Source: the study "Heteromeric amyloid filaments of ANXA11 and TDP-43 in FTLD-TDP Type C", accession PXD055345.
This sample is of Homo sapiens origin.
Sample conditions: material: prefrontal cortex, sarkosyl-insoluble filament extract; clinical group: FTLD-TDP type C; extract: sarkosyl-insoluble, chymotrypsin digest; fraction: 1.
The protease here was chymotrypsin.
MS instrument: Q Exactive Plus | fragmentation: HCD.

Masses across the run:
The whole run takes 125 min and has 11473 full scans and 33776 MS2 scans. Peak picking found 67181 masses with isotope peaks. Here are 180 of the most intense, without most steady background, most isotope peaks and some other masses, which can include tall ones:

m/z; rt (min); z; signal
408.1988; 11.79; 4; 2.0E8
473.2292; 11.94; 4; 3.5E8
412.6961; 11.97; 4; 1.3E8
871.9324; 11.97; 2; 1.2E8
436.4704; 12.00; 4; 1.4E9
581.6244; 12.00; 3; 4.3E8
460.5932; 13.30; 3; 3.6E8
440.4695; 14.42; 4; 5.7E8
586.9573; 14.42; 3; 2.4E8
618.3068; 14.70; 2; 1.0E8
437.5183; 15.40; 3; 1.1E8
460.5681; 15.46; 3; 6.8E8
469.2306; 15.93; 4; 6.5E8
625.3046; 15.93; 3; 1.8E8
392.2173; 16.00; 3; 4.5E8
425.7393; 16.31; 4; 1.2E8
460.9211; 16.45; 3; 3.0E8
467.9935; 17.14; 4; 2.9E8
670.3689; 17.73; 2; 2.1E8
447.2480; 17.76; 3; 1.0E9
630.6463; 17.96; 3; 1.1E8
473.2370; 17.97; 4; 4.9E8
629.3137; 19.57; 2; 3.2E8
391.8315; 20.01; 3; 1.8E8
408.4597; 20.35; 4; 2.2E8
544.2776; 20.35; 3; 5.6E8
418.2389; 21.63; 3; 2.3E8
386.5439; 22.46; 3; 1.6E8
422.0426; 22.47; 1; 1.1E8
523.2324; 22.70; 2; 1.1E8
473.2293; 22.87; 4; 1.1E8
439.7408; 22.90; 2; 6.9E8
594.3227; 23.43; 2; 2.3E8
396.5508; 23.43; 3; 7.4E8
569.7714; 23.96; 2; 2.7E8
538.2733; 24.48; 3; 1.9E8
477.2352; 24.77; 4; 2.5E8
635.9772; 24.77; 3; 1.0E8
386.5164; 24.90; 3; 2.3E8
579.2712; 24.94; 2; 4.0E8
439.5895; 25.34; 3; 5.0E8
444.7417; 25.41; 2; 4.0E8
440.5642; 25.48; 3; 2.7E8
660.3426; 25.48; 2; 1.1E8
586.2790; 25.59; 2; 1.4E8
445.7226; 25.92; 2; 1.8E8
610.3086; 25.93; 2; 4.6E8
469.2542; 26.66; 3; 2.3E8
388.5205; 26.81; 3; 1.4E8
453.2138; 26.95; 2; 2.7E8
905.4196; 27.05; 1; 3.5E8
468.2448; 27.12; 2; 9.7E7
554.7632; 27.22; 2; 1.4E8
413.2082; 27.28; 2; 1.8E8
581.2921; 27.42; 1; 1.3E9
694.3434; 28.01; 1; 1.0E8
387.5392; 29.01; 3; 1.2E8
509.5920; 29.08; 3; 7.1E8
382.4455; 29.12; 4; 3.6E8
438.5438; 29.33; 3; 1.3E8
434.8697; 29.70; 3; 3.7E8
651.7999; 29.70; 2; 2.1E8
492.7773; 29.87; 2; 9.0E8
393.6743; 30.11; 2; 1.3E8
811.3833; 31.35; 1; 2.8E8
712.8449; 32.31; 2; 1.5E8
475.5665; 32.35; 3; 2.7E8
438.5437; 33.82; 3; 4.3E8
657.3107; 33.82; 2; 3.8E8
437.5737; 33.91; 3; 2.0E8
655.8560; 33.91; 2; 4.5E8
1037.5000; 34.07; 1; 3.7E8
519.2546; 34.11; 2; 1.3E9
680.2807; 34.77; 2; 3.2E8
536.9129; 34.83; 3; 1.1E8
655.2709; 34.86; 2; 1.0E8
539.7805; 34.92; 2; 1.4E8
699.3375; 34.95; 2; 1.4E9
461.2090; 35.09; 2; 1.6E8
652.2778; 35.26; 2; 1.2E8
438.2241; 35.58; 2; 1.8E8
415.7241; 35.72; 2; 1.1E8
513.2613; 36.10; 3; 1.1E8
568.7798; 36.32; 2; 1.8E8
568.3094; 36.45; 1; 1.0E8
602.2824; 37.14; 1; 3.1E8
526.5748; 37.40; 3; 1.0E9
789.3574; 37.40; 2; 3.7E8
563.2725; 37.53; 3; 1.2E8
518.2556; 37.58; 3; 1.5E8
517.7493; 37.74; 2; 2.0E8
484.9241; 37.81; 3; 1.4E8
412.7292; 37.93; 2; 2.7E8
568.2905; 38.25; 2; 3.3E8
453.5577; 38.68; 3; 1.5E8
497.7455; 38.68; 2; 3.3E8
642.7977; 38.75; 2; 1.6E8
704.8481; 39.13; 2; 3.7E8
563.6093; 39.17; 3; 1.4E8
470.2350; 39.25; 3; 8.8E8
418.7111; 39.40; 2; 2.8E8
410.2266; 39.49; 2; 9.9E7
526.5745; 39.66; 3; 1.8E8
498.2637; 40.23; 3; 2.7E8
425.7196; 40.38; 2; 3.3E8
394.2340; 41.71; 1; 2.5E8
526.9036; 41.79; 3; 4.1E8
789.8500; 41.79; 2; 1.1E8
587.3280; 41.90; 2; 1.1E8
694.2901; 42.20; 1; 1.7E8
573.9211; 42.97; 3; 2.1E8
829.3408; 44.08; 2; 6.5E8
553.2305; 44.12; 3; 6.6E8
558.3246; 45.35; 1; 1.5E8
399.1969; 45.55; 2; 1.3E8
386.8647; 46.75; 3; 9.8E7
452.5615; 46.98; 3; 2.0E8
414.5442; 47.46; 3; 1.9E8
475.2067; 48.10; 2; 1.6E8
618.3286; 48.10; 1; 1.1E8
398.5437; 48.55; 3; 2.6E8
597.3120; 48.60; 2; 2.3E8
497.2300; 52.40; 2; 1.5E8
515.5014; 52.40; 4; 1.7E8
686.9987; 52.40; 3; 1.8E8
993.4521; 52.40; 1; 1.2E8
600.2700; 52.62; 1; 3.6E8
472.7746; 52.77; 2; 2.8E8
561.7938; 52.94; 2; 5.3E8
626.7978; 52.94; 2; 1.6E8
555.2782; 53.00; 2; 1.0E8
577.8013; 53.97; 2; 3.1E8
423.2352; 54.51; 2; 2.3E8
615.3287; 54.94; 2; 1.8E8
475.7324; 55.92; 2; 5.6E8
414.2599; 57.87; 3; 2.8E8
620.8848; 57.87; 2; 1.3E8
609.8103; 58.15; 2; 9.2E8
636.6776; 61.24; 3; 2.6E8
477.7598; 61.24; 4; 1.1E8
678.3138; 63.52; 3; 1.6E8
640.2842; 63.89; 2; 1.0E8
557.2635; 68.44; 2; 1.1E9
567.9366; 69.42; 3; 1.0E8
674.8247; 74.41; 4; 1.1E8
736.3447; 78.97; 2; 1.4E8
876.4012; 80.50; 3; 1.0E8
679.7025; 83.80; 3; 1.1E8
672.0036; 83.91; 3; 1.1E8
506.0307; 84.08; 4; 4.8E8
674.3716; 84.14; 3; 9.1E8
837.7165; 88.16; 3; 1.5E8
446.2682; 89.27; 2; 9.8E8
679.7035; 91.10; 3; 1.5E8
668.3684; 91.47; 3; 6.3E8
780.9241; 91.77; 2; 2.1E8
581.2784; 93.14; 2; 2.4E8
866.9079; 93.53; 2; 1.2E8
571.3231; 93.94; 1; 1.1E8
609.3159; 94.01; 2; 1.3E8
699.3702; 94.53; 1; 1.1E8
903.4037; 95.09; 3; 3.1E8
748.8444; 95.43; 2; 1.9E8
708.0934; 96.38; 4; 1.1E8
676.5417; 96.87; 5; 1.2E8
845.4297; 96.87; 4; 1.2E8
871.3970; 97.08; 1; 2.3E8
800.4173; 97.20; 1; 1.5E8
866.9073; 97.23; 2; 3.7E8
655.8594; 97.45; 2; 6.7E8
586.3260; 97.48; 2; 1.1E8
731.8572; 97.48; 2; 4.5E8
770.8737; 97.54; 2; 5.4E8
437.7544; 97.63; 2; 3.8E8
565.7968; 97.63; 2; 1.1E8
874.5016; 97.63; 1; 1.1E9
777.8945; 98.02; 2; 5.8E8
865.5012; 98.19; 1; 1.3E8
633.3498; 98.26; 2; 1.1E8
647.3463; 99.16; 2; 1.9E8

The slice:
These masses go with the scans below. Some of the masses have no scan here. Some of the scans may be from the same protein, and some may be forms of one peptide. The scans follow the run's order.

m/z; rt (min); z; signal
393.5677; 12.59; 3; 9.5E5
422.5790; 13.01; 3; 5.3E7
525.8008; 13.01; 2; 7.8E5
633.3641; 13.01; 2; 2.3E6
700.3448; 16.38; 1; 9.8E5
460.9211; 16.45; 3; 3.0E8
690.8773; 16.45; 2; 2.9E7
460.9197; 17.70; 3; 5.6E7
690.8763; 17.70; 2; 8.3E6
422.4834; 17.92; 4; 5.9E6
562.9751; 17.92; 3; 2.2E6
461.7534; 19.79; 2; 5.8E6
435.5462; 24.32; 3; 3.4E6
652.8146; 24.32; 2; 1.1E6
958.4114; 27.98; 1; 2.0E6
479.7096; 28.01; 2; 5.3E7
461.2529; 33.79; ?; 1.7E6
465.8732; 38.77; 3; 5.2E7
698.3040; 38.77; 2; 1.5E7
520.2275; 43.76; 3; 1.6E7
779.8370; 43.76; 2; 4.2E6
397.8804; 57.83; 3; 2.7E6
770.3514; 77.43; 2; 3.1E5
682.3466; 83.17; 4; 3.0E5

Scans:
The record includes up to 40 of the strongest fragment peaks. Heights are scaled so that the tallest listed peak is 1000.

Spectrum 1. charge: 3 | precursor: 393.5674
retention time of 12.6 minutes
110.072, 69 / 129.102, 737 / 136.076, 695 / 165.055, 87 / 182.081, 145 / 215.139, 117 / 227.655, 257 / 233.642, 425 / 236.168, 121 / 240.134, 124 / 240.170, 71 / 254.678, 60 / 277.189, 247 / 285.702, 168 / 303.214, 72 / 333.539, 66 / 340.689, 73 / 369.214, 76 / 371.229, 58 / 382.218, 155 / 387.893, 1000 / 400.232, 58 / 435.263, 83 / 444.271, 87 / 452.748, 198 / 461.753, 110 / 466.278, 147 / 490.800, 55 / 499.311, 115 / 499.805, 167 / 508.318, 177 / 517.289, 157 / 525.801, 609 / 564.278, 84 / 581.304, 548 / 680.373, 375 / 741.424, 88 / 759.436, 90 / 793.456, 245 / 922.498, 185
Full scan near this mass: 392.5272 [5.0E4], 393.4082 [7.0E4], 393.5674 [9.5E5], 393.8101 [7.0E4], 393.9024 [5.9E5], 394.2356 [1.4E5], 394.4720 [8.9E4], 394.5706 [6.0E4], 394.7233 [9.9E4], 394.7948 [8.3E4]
Peaks accounted for: 182.081 -> y1 +Y, 466.278 -> y3 +RK, 233.642 -> y3 2+, 581.304 -> y4 +D, 680.373 -> y5 +V, 340.689 -> y5 2+, 793.456 -> y6 +I, 922.498 -> y7 +E, 461.753 -> y7 2+, 525.801 -> y8 2+ +K, 129.102 -> b2 2+ +KK, 435.263 -> b7 2+, 499.311 -> b8 2+ +K, 564.278 -> y4-NH3, 452.748 -> y7-H2O 2+, 517.289 -> y8-NH3 2+, 240.170 -> b2-NH3, 369.214 -> b3-NH3, 490.800 -> b8-NH3 2+, 387.893 -> parent-NH3 3+, 371.229 -> int. KEI, 400.232 -> int. DRK, 136.076 -> imm(Y)
ID: KKEIVDRKY
Certainty: 99%

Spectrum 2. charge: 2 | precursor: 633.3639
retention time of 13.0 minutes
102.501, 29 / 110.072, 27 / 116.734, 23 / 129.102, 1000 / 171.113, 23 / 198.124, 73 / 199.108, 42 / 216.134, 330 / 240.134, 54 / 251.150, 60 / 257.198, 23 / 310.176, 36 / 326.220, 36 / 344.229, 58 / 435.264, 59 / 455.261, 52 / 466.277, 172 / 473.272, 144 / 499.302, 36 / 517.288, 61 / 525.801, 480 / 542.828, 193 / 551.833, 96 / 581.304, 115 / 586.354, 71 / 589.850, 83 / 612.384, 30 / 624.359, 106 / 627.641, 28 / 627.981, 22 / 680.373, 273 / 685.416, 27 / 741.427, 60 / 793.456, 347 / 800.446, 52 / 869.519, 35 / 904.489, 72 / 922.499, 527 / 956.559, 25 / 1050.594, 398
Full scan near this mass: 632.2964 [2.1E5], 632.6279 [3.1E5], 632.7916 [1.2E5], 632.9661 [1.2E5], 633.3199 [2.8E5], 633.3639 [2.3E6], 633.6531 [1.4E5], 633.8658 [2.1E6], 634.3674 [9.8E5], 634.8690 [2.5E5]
Against scan 1, this peptide measures about 87.03 Da heavier. Shared peaks include scan 1's y3, y4, y5, y6, y7 and y8 2+. Shifted by that mass, divided by the ion's charge: that scan's b8 2+ to 542.828 (b9 2+ here).
Peaks accounted for: 310.176 -> y2 +KY, 466.277 -> y3 +R, 581.304 -> y4 +D, 680.373 -> y5 +V, 793.456 -> y6 +I, 922.499 -> y7 +E, 1050.594 -> y8 +K, 525.801 -> y8 2+, 589.850 -> y9 2+ +K, 216.134 -> b2 +SK, 344.229 -> b3 +K, 473.272 -> b4 +E, 586.354 -> b5 +I, 800.446 -> b7 +VD, 956.559 -> b8 +R, 542.828 -> b9 2+ +K, 904.489 -> y7-H2O, 517.288 -> y8-NH3 2+, 198.124 -> b2-H2O, 199.108 -> b2-NH3, 326.220 -> b3-H2O, 455.261 -> b4-H2O, 624.359 -> parent-H2O 2+, 257.198 -> int. KK, 499.302 -> int. VDRK
ID: SKKEIVDRKY
Certainty: 99%

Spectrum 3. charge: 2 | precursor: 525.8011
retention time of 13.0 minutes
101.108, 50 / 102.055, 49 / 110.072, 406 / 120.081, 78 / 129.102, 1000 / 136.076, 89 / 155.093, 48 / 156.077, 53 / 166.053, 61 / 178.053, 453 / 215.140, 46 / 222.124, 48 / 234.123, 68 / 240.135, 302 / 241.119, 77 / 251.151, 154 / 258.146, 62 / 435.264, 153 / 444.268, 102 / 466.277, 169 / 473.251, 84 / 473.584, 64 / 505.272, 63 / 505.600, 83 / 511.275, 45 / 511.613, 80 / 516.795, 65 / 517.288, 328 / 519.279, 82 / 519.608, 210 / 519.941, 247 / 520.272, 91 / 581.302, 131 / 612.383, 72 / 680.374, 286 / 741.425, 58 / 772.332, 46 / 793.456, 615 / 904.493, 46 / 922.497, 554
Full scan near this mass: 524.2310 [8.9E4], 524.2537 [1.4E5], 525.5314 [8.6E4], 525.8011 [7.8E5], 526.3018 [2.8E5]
Relative to scan 1, the neutral mass is about 128.09 Da lighter. The peaks in common include scan 1's y3, y4, y5, y6 and y7. Shifted by that mass, divided by the ion's charge: scan 1's b8 2+ to 435.264 (b7 2+ here).
Peaks accounted for: 466.277 -> y3 +RKY, 581.302 -> y4 +D, 680.374 -> y5 +V, 793.456 -> y6 +I, 922.497 -> y7 +E, 258.146 -> b2 +KE, 741.425 -> b6, 435.264 -> b7 2+ +K, 904.493 -> y7-H2O, 240.135 -> b2-H2O, 241.119 -> b2-NH3, 101.108 -> a1, 516.795 -> parent-H2O 2+, 517.288 -> parent-NH3 2+, 102.055 -> imm(E), 136.076 -> imm(Y)
ID: KEIVDRKY
Certainty: 99%

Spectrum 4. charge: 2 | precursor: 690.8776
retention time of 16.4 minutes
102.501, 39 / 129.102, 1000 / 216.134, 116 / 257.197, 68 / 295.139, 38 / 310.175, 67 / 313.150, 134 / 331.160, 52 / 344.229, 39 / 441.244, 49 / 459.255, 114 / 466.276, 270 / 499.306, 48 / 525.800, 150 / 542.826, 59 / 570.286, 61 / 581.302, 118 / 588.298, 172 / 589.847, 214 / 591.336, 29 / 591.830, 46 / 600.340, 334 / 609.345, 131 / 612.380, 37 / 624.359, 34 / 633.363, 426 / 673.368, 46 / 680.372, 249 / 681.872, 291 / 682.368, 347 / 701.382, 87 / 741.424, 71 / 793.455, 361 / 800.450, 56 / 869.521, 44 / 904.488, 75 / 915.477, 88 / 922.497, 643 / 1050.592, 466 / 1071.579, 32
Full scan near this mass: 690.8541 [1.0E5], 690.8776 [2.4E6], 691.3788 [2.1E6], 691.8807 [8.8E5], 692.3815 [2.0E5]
Relative to scan 2, the neutral mass is about 115.03 Da heavier. Shared peaks include scan 2's y3, y4, y5, y6, y7, y8, y8 2+ and y9 2+. Moved by the same mass: that scan's b2 to 331.160 (b3 here), b3 to 459.255 (b4 here), b4 to 588.298 (b5 here), b5 to 701.382 (b6 here), b7 to 915.477 (b8 here).
Peaks accounted for: 310.175 -> y2 +KY, 466.276 -> y3 +R, 581.302 -> y4 +D, 680.372 -> y5 +V, 793.455 -> y6 +I, 922.497 -> y7 +E, 1050.592 -> y8 +K, 525.800 -> y8 2+, 589.847 -> y9 2+ +K, 633.363 -> y10 2+ +S, 331.160 -> b3 +N(deam)SK, 459.255 -> b4 +K, 588.298 -> b5 +E, 701.382 -> b6 +I, 800.450 -> b7 +V, 915.477 -> b8 +D, 1071.579 -> b9 +R, 600.340 -> b10 2+ +K, 904.488 -> y7-H2O, 624.359 -> y10-H2O 2+, 313.150 -> b3-H2O, 441.244 -> b4-H2O, 570.286 -> b5-H2O, 591.336 -> b10-H2O 2+, 591.830 -> b10-NH3 2+, 681.872 -> parent-H2O 2+, 682.368 -> parent-NH3 2+, 216.134 -> int. SK, 257.197 -> int. KK, 344.229 -> int. SKK
ID: N(deam)SKKEIVDRKY
Certainty: 99%

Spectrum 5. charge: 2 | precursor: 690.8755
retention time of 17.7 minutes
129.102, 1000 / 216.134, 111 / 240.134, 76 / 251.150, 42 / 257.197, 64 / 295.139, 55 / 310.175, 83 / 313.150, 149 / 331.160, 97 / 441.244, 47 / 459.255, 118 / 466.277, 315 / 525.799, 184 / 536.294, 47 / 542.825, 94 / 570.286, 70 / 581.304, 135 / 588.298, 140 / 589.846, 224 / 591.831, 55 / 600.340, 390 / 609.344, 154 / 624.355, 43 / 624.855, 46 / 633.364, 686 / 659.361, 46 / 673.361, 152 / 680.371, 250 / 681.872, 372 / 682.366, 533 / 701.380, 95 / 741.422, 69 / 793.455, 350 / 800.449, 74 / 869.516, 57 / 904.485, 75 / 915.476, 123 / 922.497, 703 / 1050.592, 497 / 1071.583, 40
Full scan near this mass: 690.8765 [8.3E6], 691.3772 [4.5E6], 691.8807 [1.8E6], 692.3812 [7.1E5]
Same precursor as scan 4. The peaks in common include that scan's y4, y5, y6, y7, y8, y8 2+, y9 2+ and y10 2+.
Peaks accounted for: 310.175 -> y2 +KY, 466.277 -> y3 +R, 581.304 -> y4 +D, 680.371 -> y5 +V, 793.455 -> y6 +I, 922.497 -> y7 +E, 1050.592 -> y8 +K, 525.799 -> y8 2+, 589.846 -> y9 2+ +K, 633.364 -> y10 2+ +S, 331.160 -> b3 +N(deam)SK, 459.255 -> b4 +K, 588.298 -> b5 +E, 701.380 -> b6 +I, 800.449 -> b7 +V, 915.476 -> b8 +D, 1071.583 -> b9 +R, 536.294 -> b9 2+, 600.340 -> b10 2+ +K, 904.485 -> y7-H2O, 624.355 -> y10-H2O 2+, 624.855 -> y10-NH3 2+, 313.150 -> b3-H2O, 441.244 -> b4-H2O, 570.286 -> b5-H2O, 591.831 -> b10-NH3 2+, 681.872 -> parent-H2O 2+, 682.366 -> parent-NH3 2+, 216.134 -> int. SK, 257.197 -> int. KK
ID: N(deam)SKKEIVDRKY
Certainty: 99%

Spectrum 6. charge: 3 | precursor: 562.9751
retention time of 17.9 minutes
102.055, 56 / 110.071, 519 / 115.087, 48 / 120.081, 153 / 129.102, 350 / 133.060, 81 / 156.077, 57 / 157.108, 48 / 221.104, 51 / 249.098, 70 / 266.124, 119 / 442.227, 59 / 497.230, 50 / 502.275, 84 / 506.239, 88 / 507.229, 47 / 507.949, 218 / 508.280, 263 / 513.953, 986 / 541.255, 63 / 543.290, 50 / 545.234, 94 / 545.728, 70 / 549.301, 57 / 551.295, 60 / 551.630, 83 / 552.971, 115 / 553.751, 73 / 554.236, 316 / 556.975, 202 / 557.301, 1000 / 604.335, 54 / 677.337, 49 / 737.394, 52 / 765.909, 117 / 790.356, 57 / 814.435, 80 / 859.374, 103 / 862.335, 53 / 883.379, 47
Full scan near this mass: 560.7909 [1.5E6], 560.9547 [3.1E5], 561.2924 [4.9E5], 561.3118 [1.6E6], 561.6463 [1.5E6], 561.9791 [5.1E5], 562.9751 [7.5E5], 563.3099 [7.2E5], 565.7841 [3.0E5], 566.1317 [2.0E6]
Peaks accounted for: 737.394 -> y15 2+, 765.909 -> y16 2+ +G, 442.227 -> b10 2+, 604.335 -> b13 2+ +PVK, 556.975 -> parent-H2O 3+, 557.301 -> parent-NH3 3+, 120.081 -> imm(F)
ID: RGPGASRGGSPVKASRF
Certainty: 90%

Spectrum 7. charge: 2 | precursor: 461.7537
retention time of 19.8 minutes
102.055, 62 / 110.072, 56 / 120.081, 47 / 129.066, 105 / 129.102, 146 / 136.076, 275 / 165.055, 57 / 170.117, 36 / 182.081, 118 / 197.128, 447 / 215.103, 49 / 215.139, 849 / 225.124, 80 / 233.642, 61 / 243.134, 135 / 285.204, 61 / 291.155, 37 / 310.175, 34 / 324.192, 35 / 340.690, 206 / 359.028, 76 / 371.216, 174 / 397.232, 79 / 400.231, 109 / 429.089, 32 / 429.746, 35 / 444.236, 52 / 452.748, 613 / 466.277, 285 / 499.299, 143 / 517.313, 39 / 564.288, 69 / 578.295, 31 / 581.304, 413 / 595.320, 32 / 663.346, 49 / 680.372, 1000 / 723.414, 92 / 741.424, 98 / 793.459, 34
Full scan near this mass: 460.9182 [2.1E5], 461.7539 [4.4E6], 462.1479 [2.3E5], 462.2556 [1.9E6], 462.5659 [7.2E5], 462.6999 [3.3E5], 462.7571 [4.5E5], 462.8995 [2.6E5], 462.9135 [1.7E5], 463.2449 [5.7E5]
Against scan 3, this peptide measures about 128.09 Da lighter. The peaks in common include scan 3's y3, y4, y5 and y6. Shifted by that mass, divided by the ion's charge: scan 3's b7 2+ to 371.216 (b6 2+ here).
Peaks accounted for: 182.081 -> y1 +Y, 310.175 -> y2 +K, 466.277 -> y3 +R, 581.304 -> y4 +D, 291.155 -> y4 2+, 680.372 -> y5 +V, 340.690 -> y5 2+, 793.459 -> y6 +I, 397.232 -> y6 2+, 243.134 -> b2 +EI, 741.424 -> b6, 371.216 -> b6 2+, 663.346 -> y5-NH3, 225.124 -> b2-H2O, 324.192 -> b3-H2O, 595.320 -> b5-H2O, 723.414 -> b6-H2O, 102.055 -> a1, 215.139 -> a2, 452.748 -> parent-H2O 2+, 215.103 -> int. VD, 285.204 -> int. RK, 400.231 -> int. DRK, 499.299 -> int. VDRK, 136.076 -> imm(Y)
ID: EIVDRKY
Certainty: 99%

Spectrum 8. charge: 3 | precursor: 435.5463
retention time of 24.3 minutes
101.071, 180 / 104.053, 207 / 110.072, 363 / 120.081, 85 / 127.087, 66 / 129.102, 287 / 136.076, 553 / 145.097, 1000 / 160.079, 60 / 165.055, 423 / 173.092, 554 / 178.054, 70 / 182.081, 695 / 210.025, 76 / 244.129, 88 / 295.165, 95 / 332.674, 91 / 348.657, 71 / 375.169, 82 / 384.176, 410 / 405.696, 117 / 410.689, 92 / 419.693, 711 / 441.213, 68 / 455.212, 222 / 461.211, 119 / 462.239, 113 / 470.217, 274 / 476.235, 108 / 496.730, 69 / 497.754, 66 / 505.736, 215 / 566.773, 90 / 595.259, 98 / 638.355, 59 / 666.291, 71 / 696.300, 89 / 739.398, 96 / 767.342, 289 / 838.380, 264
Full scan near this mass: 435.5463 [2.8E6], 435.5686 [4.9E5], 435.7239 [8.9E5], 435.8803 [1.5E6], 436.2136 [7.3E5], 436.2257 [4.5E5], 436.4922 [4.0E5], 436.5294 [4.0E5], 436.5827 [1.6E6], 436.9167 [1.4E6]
Peaks accounted for: 182.081 -> y1 +Y, 295.165 -> y2 +L, 566.773 -> y10 2+, 173.092 -> b2 +TA, 244.129 -> b3 +A, 470.217 -> b9 2+, 505.736 -> b10 2+ +A, 461.211 -> b9-H2O 2+, 496.730 -> b10-H2O 2+, 145.097 -> a2, 110.072 -> imm(H), 136.076 -> imm(Y)
ID: TAATGERHDALY
Certainty: 90%

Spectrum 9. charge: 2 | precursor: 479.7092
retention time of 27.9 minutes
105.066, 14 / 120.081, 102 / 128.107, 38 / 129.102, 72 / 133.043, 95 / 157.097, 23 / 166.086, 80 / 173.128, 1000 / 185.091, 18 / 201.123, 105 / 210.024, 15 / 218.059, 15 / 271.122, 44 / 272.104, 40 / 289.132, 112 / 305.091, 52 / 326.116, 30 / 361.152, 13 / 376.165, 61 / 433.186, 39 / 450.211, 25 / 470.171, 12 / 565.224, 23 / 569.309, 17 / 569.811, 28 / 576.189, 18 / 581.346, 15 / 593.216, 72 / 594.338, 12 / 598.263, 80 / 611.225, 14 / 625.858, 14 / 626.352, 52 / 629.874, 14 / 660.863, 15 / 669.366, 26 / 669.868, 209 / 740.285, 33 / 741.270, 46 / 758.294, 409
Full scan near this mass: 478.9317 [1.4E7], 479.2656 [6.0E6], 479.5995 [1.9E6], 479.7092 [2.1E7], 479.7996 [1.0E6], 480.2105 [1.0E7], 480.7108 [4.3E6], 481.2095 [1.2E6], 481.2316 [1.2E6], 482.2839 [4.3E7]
Peaks accounted for: 166.086 -> y1 +F, 326.116 -> y2 +C(cam), 470.171 -> y4 +SG, 598.263 -> y5 +K, 758.294 -> y6 +C(cam), 201.123 -> b2 +SI, 361.152 -> b3 +C(cam), 740.285 -> y6-H2O, 741.270 -> y6-NH3, 173.128 -> a2, 218.059 -> int. GC(cam), 289.132 -> int. C(cam)K, 305.091 -> int. SGC(cam), 376.165 -> int. C(cam)KS, 433.186 -> int. C(cam)KSG, 120.081 -> imm(F), 133.043 -> imm(C(cam))
ID: SIC(cam)KSGC(cam)F
Certainty: 99%

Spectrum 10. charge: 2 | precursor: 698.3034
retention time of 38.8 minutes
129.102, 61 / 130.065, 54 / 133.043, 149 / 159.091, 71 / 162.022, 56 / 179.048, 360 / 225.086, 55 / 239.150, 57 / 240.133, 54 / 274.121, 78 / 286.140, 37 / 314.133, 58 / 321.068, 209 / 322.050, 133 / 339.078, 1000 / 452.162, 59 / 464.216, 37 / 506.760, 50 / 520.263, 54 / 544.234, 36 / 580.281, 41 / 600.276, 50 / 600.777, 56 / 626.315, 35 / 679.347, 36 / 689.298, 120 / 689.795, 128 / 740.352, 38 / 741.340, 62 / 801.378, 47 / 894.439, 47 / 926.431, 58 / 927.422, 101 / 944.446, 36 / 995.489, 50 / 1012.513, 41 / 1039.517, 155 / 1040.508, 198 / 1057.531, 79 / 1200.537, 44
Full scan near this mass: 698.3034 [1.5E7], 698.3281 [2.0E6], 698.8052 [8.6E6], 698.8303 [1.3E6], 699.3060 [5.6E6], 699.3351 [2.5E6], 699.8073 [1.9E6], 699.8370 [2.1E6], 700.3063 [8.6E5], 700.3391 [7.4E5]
Peaks accounted for: 179.048 -> y1 +C(cam), 339.078 -> y2 +C(cam), 452.162 -> y3 +I, 944.446 -> b7, 1057.531 -> b8 +I, 321.068 -> y2-H2O, 239.150 -> b2-H2O, 240.133 -> b2-NH3, 626.315 -> b5-NH3, 740.352 -> b6-H2O, 741.340 -> b6-NH3, 926.431 -> b7-H2O, 927.422 -> b7-NH3, 464.216 -> b7-NH3 2+, 1039.517 -> b8-H2O, 1040.508 -> b8-NH3, 520.263 -> b8-H2O 2+, 1200.537 -> b9-NH3, 600.276 -> b9-H2O 2+, 600.777 -> b9-NH3 2+, 689.298 -> parent-H2O 2+, 689.795 -> parent-NH3 2+, 274.121 -> int. IC(cam), 133.043 -> imm(C(cam)), 159.091 -> imm(W)
ID: QKKEEDWIC(cam)C(cam)
Certainty: 90%

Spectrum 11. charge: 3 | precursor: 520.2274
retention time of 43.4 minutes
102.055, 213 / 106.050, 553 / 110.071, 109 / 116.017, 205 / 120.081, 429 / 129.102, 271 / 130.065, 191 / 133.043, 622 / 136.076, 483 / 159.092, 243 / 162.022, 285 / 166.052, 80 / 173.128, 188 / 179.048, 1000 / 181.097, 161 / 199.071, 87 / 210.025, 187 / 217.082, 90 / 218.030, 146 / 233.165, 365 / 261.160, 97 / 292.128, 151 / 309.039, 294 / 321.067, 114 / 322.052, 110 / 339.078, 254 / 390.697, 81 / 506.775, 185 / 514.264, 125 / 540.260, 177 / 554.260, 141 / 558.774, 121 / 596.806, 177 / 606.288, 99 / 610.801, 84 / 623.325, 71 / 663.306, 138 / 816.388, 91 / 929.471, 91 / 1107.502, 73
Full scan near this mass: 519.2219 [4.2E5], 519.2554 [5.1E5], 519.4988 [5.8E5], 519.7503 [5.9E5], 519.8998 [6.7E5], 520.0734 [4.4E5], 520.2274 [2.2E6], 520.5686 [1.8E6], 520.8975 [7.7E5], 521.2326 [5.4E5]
Relative to scan 10, this peptide measures about 163.07 Da heavier. Shared peaks include that scan's y1 and y2. Shifted by that mass: that scan's b7 to 1107.502 (b8 here).
Peaks accounted for: 179.048 -> y1 +C(cam), 339.078 -> y2 +C(cam), 292.128 -> b2 +YQ, 1107.502 -> b8, 554.260 -> b8 2+, 610.801 -> b9 2+ +I, 321.067 -> y2-H2O, 102.055 -> imm(E), 133.043 -> imm(C(cam)), 136.076 -> imm(Y), 159.092 -> imm(W)
ID: YQKKEEDWIC(cam)C(cam)
Certainty: 90%

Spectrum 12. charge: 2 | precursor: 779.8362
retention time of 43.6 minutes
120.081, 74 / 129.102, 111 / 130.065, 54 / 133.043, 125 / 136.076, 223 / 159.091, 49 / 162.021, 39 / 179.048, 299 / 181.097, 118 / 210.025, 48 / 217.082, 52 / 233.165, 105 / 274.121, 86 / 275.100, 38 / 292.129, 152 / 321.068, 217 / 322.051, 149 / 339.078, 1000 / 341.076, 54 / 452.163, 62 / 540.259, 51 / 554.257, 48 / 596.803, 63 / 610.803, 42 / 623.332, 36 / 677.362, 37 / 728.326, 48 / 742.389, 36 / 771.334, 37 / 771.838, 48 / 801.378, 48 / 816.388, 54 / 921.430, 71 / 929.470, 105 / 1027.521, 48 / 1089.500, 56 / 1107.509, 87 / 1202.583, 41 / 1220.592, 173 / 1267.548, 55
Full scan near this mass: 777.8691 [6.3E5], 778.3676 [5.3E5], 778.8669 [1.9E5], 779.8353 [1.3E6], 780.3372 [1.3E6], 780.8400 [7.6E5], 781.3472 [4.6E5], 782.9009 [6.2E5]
Same neutral mass as scan 11, at another charge and at about the same time. Recurring here: scan 11's b2, b8, b8 2+, b9 2+, y1 and y2.
Peaks accounted for: 179.048 -> y1 +C(cam), 339.078 -> y2 +C(cam), 452.163 -> y3 +I, 1267.548 -> y9, 292.129 -> b2 +YQ, 677.362 -> b5 +KKE, 921.430 -> b7 +ED, 1107.509 -> b8 +W, 554.257 -> b8 2+, 1220.592 -> b9 +I, 610.803 -> b9 2+, 321.068 -> y2-H2O, 274.121 -> b2-H2O, 275.100 -> b2-NH3, 1089.500 -> b8-H2O, 1202.583 -> b9-H2O, 133.043 -> imm(C(cam)), 136.076 -> imm(Y), 159.091 -> imm(W)
ID: YQKKEEDWIC(cam)C(cam)
Certainty: 99%

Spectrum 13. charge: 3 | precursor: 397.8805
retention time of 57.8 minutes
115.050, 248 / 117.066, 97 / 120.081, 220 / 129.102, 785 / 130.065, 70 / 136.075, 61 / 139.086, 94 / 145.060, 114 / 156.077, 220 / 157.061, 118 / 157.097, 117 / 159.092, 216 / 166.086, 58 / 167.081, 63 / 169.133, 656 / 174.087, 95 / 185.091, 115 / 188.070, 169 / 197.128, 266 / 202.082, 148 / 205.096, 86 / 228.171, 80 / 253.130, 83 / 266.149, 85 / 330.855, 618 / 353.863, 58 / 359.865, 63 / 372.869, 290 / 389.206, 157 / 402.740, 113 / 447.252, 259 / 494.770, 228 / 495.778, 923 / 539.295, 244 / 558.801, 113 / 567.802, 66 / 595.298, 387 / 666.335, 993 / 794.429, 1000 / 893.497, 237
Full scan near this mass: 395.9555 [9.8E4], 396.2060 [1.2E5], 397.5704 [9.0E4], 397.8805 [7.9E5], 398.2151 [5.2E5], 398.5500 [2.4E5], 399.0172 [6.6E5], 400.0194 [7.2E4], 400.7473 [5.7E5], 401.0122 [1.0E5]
Peaks accounted for: 205.096 -> y1 +W, 595.298 -> y4 +SRF, 666.335 -> y5 +A, 794.429 -> y6 +K, 893.497 -> y7 +V, 447.252 -> y7 2+, 495.778 -> y8 2+ +P, 330.855 -> y8 3+, 539.295 -> y9 2+ +S, 359.865 -> y9 3+, 567.802 -> y10 2+ +G, 115.050 -> b2 +GG, 202.082 -> b3 +S, 389.206 -> y6-NH3 2+, 558.801 -> y10-H2O 2+, 174.087 -> a3, 117.066 -> int. GS-CO, 145.060 -> int. GS, 157.097 -> int. SP-CO, 167.081 -> int. SP-H2O, 169.133 -> int. PV-CO, 185.091 -> int. SP, 197.128 -> int. PV, 228.171 -> int. VK, 120.081 -> imm(F), 159.092 -> imm(W)
ID: GGSPVKASRFW
Certainty: 99%

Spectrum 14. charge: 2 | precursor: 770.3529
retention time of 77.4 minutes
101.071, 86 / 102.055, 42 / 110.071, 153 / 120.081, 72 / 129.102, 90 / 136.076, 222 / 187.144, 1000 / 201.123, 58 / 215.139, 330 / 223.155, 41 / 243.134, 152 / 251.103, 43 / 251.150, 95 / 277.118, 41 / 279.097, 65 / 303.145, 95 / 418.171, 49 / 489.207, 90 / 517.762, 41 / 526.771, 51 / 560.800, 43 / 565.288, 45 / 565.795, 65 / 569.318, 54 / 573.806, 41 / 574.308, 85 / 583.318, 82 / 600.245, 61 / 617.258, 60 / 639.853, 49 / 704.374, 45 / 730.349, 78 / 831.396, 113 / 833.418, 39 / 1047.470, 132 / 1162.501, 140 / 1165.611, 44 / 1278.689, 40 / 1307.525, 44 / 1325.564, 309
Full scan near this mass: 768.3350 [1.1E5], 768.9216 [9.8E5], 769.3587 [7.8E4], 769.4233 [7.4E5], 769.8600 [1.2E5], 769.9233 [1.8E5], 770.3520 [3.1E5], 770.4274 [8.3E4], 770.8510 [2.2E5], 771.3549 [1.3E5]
Peaks accounted for: 303.145 -> y2 +HF, 418.171 -> y3 +D, 489.207 -> y4 +A, 617.258 -> y5 +Q, 730.349 -> y6 +L, 831.396 -> y7 +T, 1047.470 -> y9 +SE, 1162.501 -> y10 +D, 1325.564 -> y11 +Y, 215.139 -> b2 +TI, 600.245 -> y5-NH3, 187.144 -> a2, 251.103 -> int. YD-CO, 279.097 -> int. YD, 101.071 -> imm(Q), 102.055 -> imm(E), 110.071 -> imm(H), 120.081 -> imm(F), 136.076 -> imm(Y)
ID: TIYDSETLQADHF
Certainty: 99%

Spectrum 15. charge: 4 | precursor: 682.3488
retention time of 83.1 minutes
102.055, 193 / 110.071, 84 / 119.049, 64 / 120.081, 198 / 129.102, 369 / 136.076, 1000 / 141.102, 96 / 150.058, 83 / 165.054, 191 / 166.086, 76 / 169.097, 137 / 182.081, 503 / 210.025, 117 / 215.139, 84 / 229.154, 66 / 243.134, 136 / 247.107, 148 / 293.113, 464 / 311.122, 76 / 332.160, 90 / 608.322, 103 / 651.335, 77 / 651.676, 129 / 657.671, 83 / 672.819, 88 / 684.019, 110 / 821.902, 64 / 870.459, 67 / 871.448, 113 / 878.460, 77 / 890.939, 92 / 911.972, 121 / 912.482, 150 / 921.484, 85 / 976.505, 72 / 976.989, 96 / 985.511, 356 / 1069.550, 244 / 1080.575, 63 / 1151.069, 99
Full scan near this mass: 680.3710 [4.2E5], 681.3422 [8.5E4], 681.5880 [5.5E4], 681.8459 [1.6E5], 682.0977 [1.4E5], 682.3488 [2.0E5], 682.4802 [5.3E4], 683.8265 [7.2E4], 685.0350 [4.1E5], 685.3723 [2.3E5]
Peaks accounted for: 182.081 -> y1 +Y, 311.122 -> y2 +E, 1080.575 -> b9, 870.459 -> b16 2+, 985.511 -> b18 2+ +TE, 1069.550 -> b20 2+ +PA, 1151.069 -> b21 2+ +Y, 293.113 -> y2-H2O, 911.972 -> b17-H2O 2+, 912.482 -> b17-NH3 2+, 976.505 -> b18-H2O 2+, 976.989 -> b18-NH3 2+, 141.102 -> int. PA-CO, 169.097 -> int. PA, 215.139 -> int. IE-CO, 243.134 -> int. IE, 332.160 -> int. PAY, 102.055 -> imm(E), 110.071 -> imm(H), 136.076 -> imm(Y)
ID: LSKPPKDWQPHISPAGTEPAYIEY isolated at M+2
Certainty: 90%

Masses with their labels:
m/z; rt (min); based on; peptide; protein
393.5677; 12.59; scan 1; KKEIVDRKY; MOBP
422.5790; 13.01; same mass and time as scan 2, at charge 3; SKKEIVDRKY; MOBP
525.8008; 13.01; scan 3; KEIVDRKY; MOBP
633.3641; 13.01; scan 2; SKKEIVDRKY; MOBP
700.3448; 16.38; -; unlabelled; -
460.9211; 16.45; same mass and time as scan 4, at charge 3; N(deam)SKKEIVDRKY; MOBP
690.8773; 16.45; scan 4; N(deam)SKKEIVDRKY; MOBP
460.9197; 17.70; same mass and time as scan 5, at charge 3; N(deam)SKKEIVDRKY; MOBP
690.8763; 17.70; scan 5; N(deam)SKKEIVDRKY; MOBP
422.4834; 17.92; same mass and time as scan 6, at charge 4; RGPGASRGGSPVKASRF; MOBP
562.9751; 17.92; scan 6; RGPGASRGGSPVKASRF; MOBP
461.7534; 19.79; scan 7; EIVDRKY; MOBP
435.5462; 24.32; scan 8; TAATGERHDALY; DIP2B
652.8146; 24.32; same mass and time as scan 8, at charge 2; TAATGERHDALY; DIP2B
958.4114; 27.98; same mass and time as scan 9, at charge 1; SIC(cam)KSGC(cam)F; MOBP
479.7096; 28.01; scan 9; SIC(cam)KSGC(cam)F; MOBP
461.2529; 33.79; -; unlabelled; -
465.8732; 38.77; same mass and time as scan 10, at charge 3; QKKEEDWIC(cam)C(cam); MOBP
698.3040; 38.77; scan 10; QKKEEDWIC(cam)C(cam); MOBP
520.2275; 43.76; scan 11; YQKKEEDWIC(cam)C(cam); MOBP
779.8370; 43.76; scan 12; YQKKEEDWIC(cam)C(cam); MOBP
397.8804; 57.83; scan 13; GGSPVKASRFW; MOBP
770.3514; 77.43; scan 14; TIYDSETLQADHF; DIP2B
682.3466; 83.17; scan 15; LSKPPKDWQPHISPAGTEPAYIEY isolated at M+2; DIP2B

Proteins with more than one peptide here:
- Scans 1, 2, 3, 4, 5, 6, 7, 9, 10, 11, 12 and 13: 10 peptides of Myelin-associated oligodendrocyte basic protein (MOBP, Q13875). These scans cover residues 34-63 and 166-183 of its 183 residues.
- Scans 8, 14 and 15: 3 peptides of Disco-interacting protein 2 homolog B (DIP2B, Q9P265). These scans cover residues 495-518, 1406-1418 and 1447-1458 of its 1576 residues.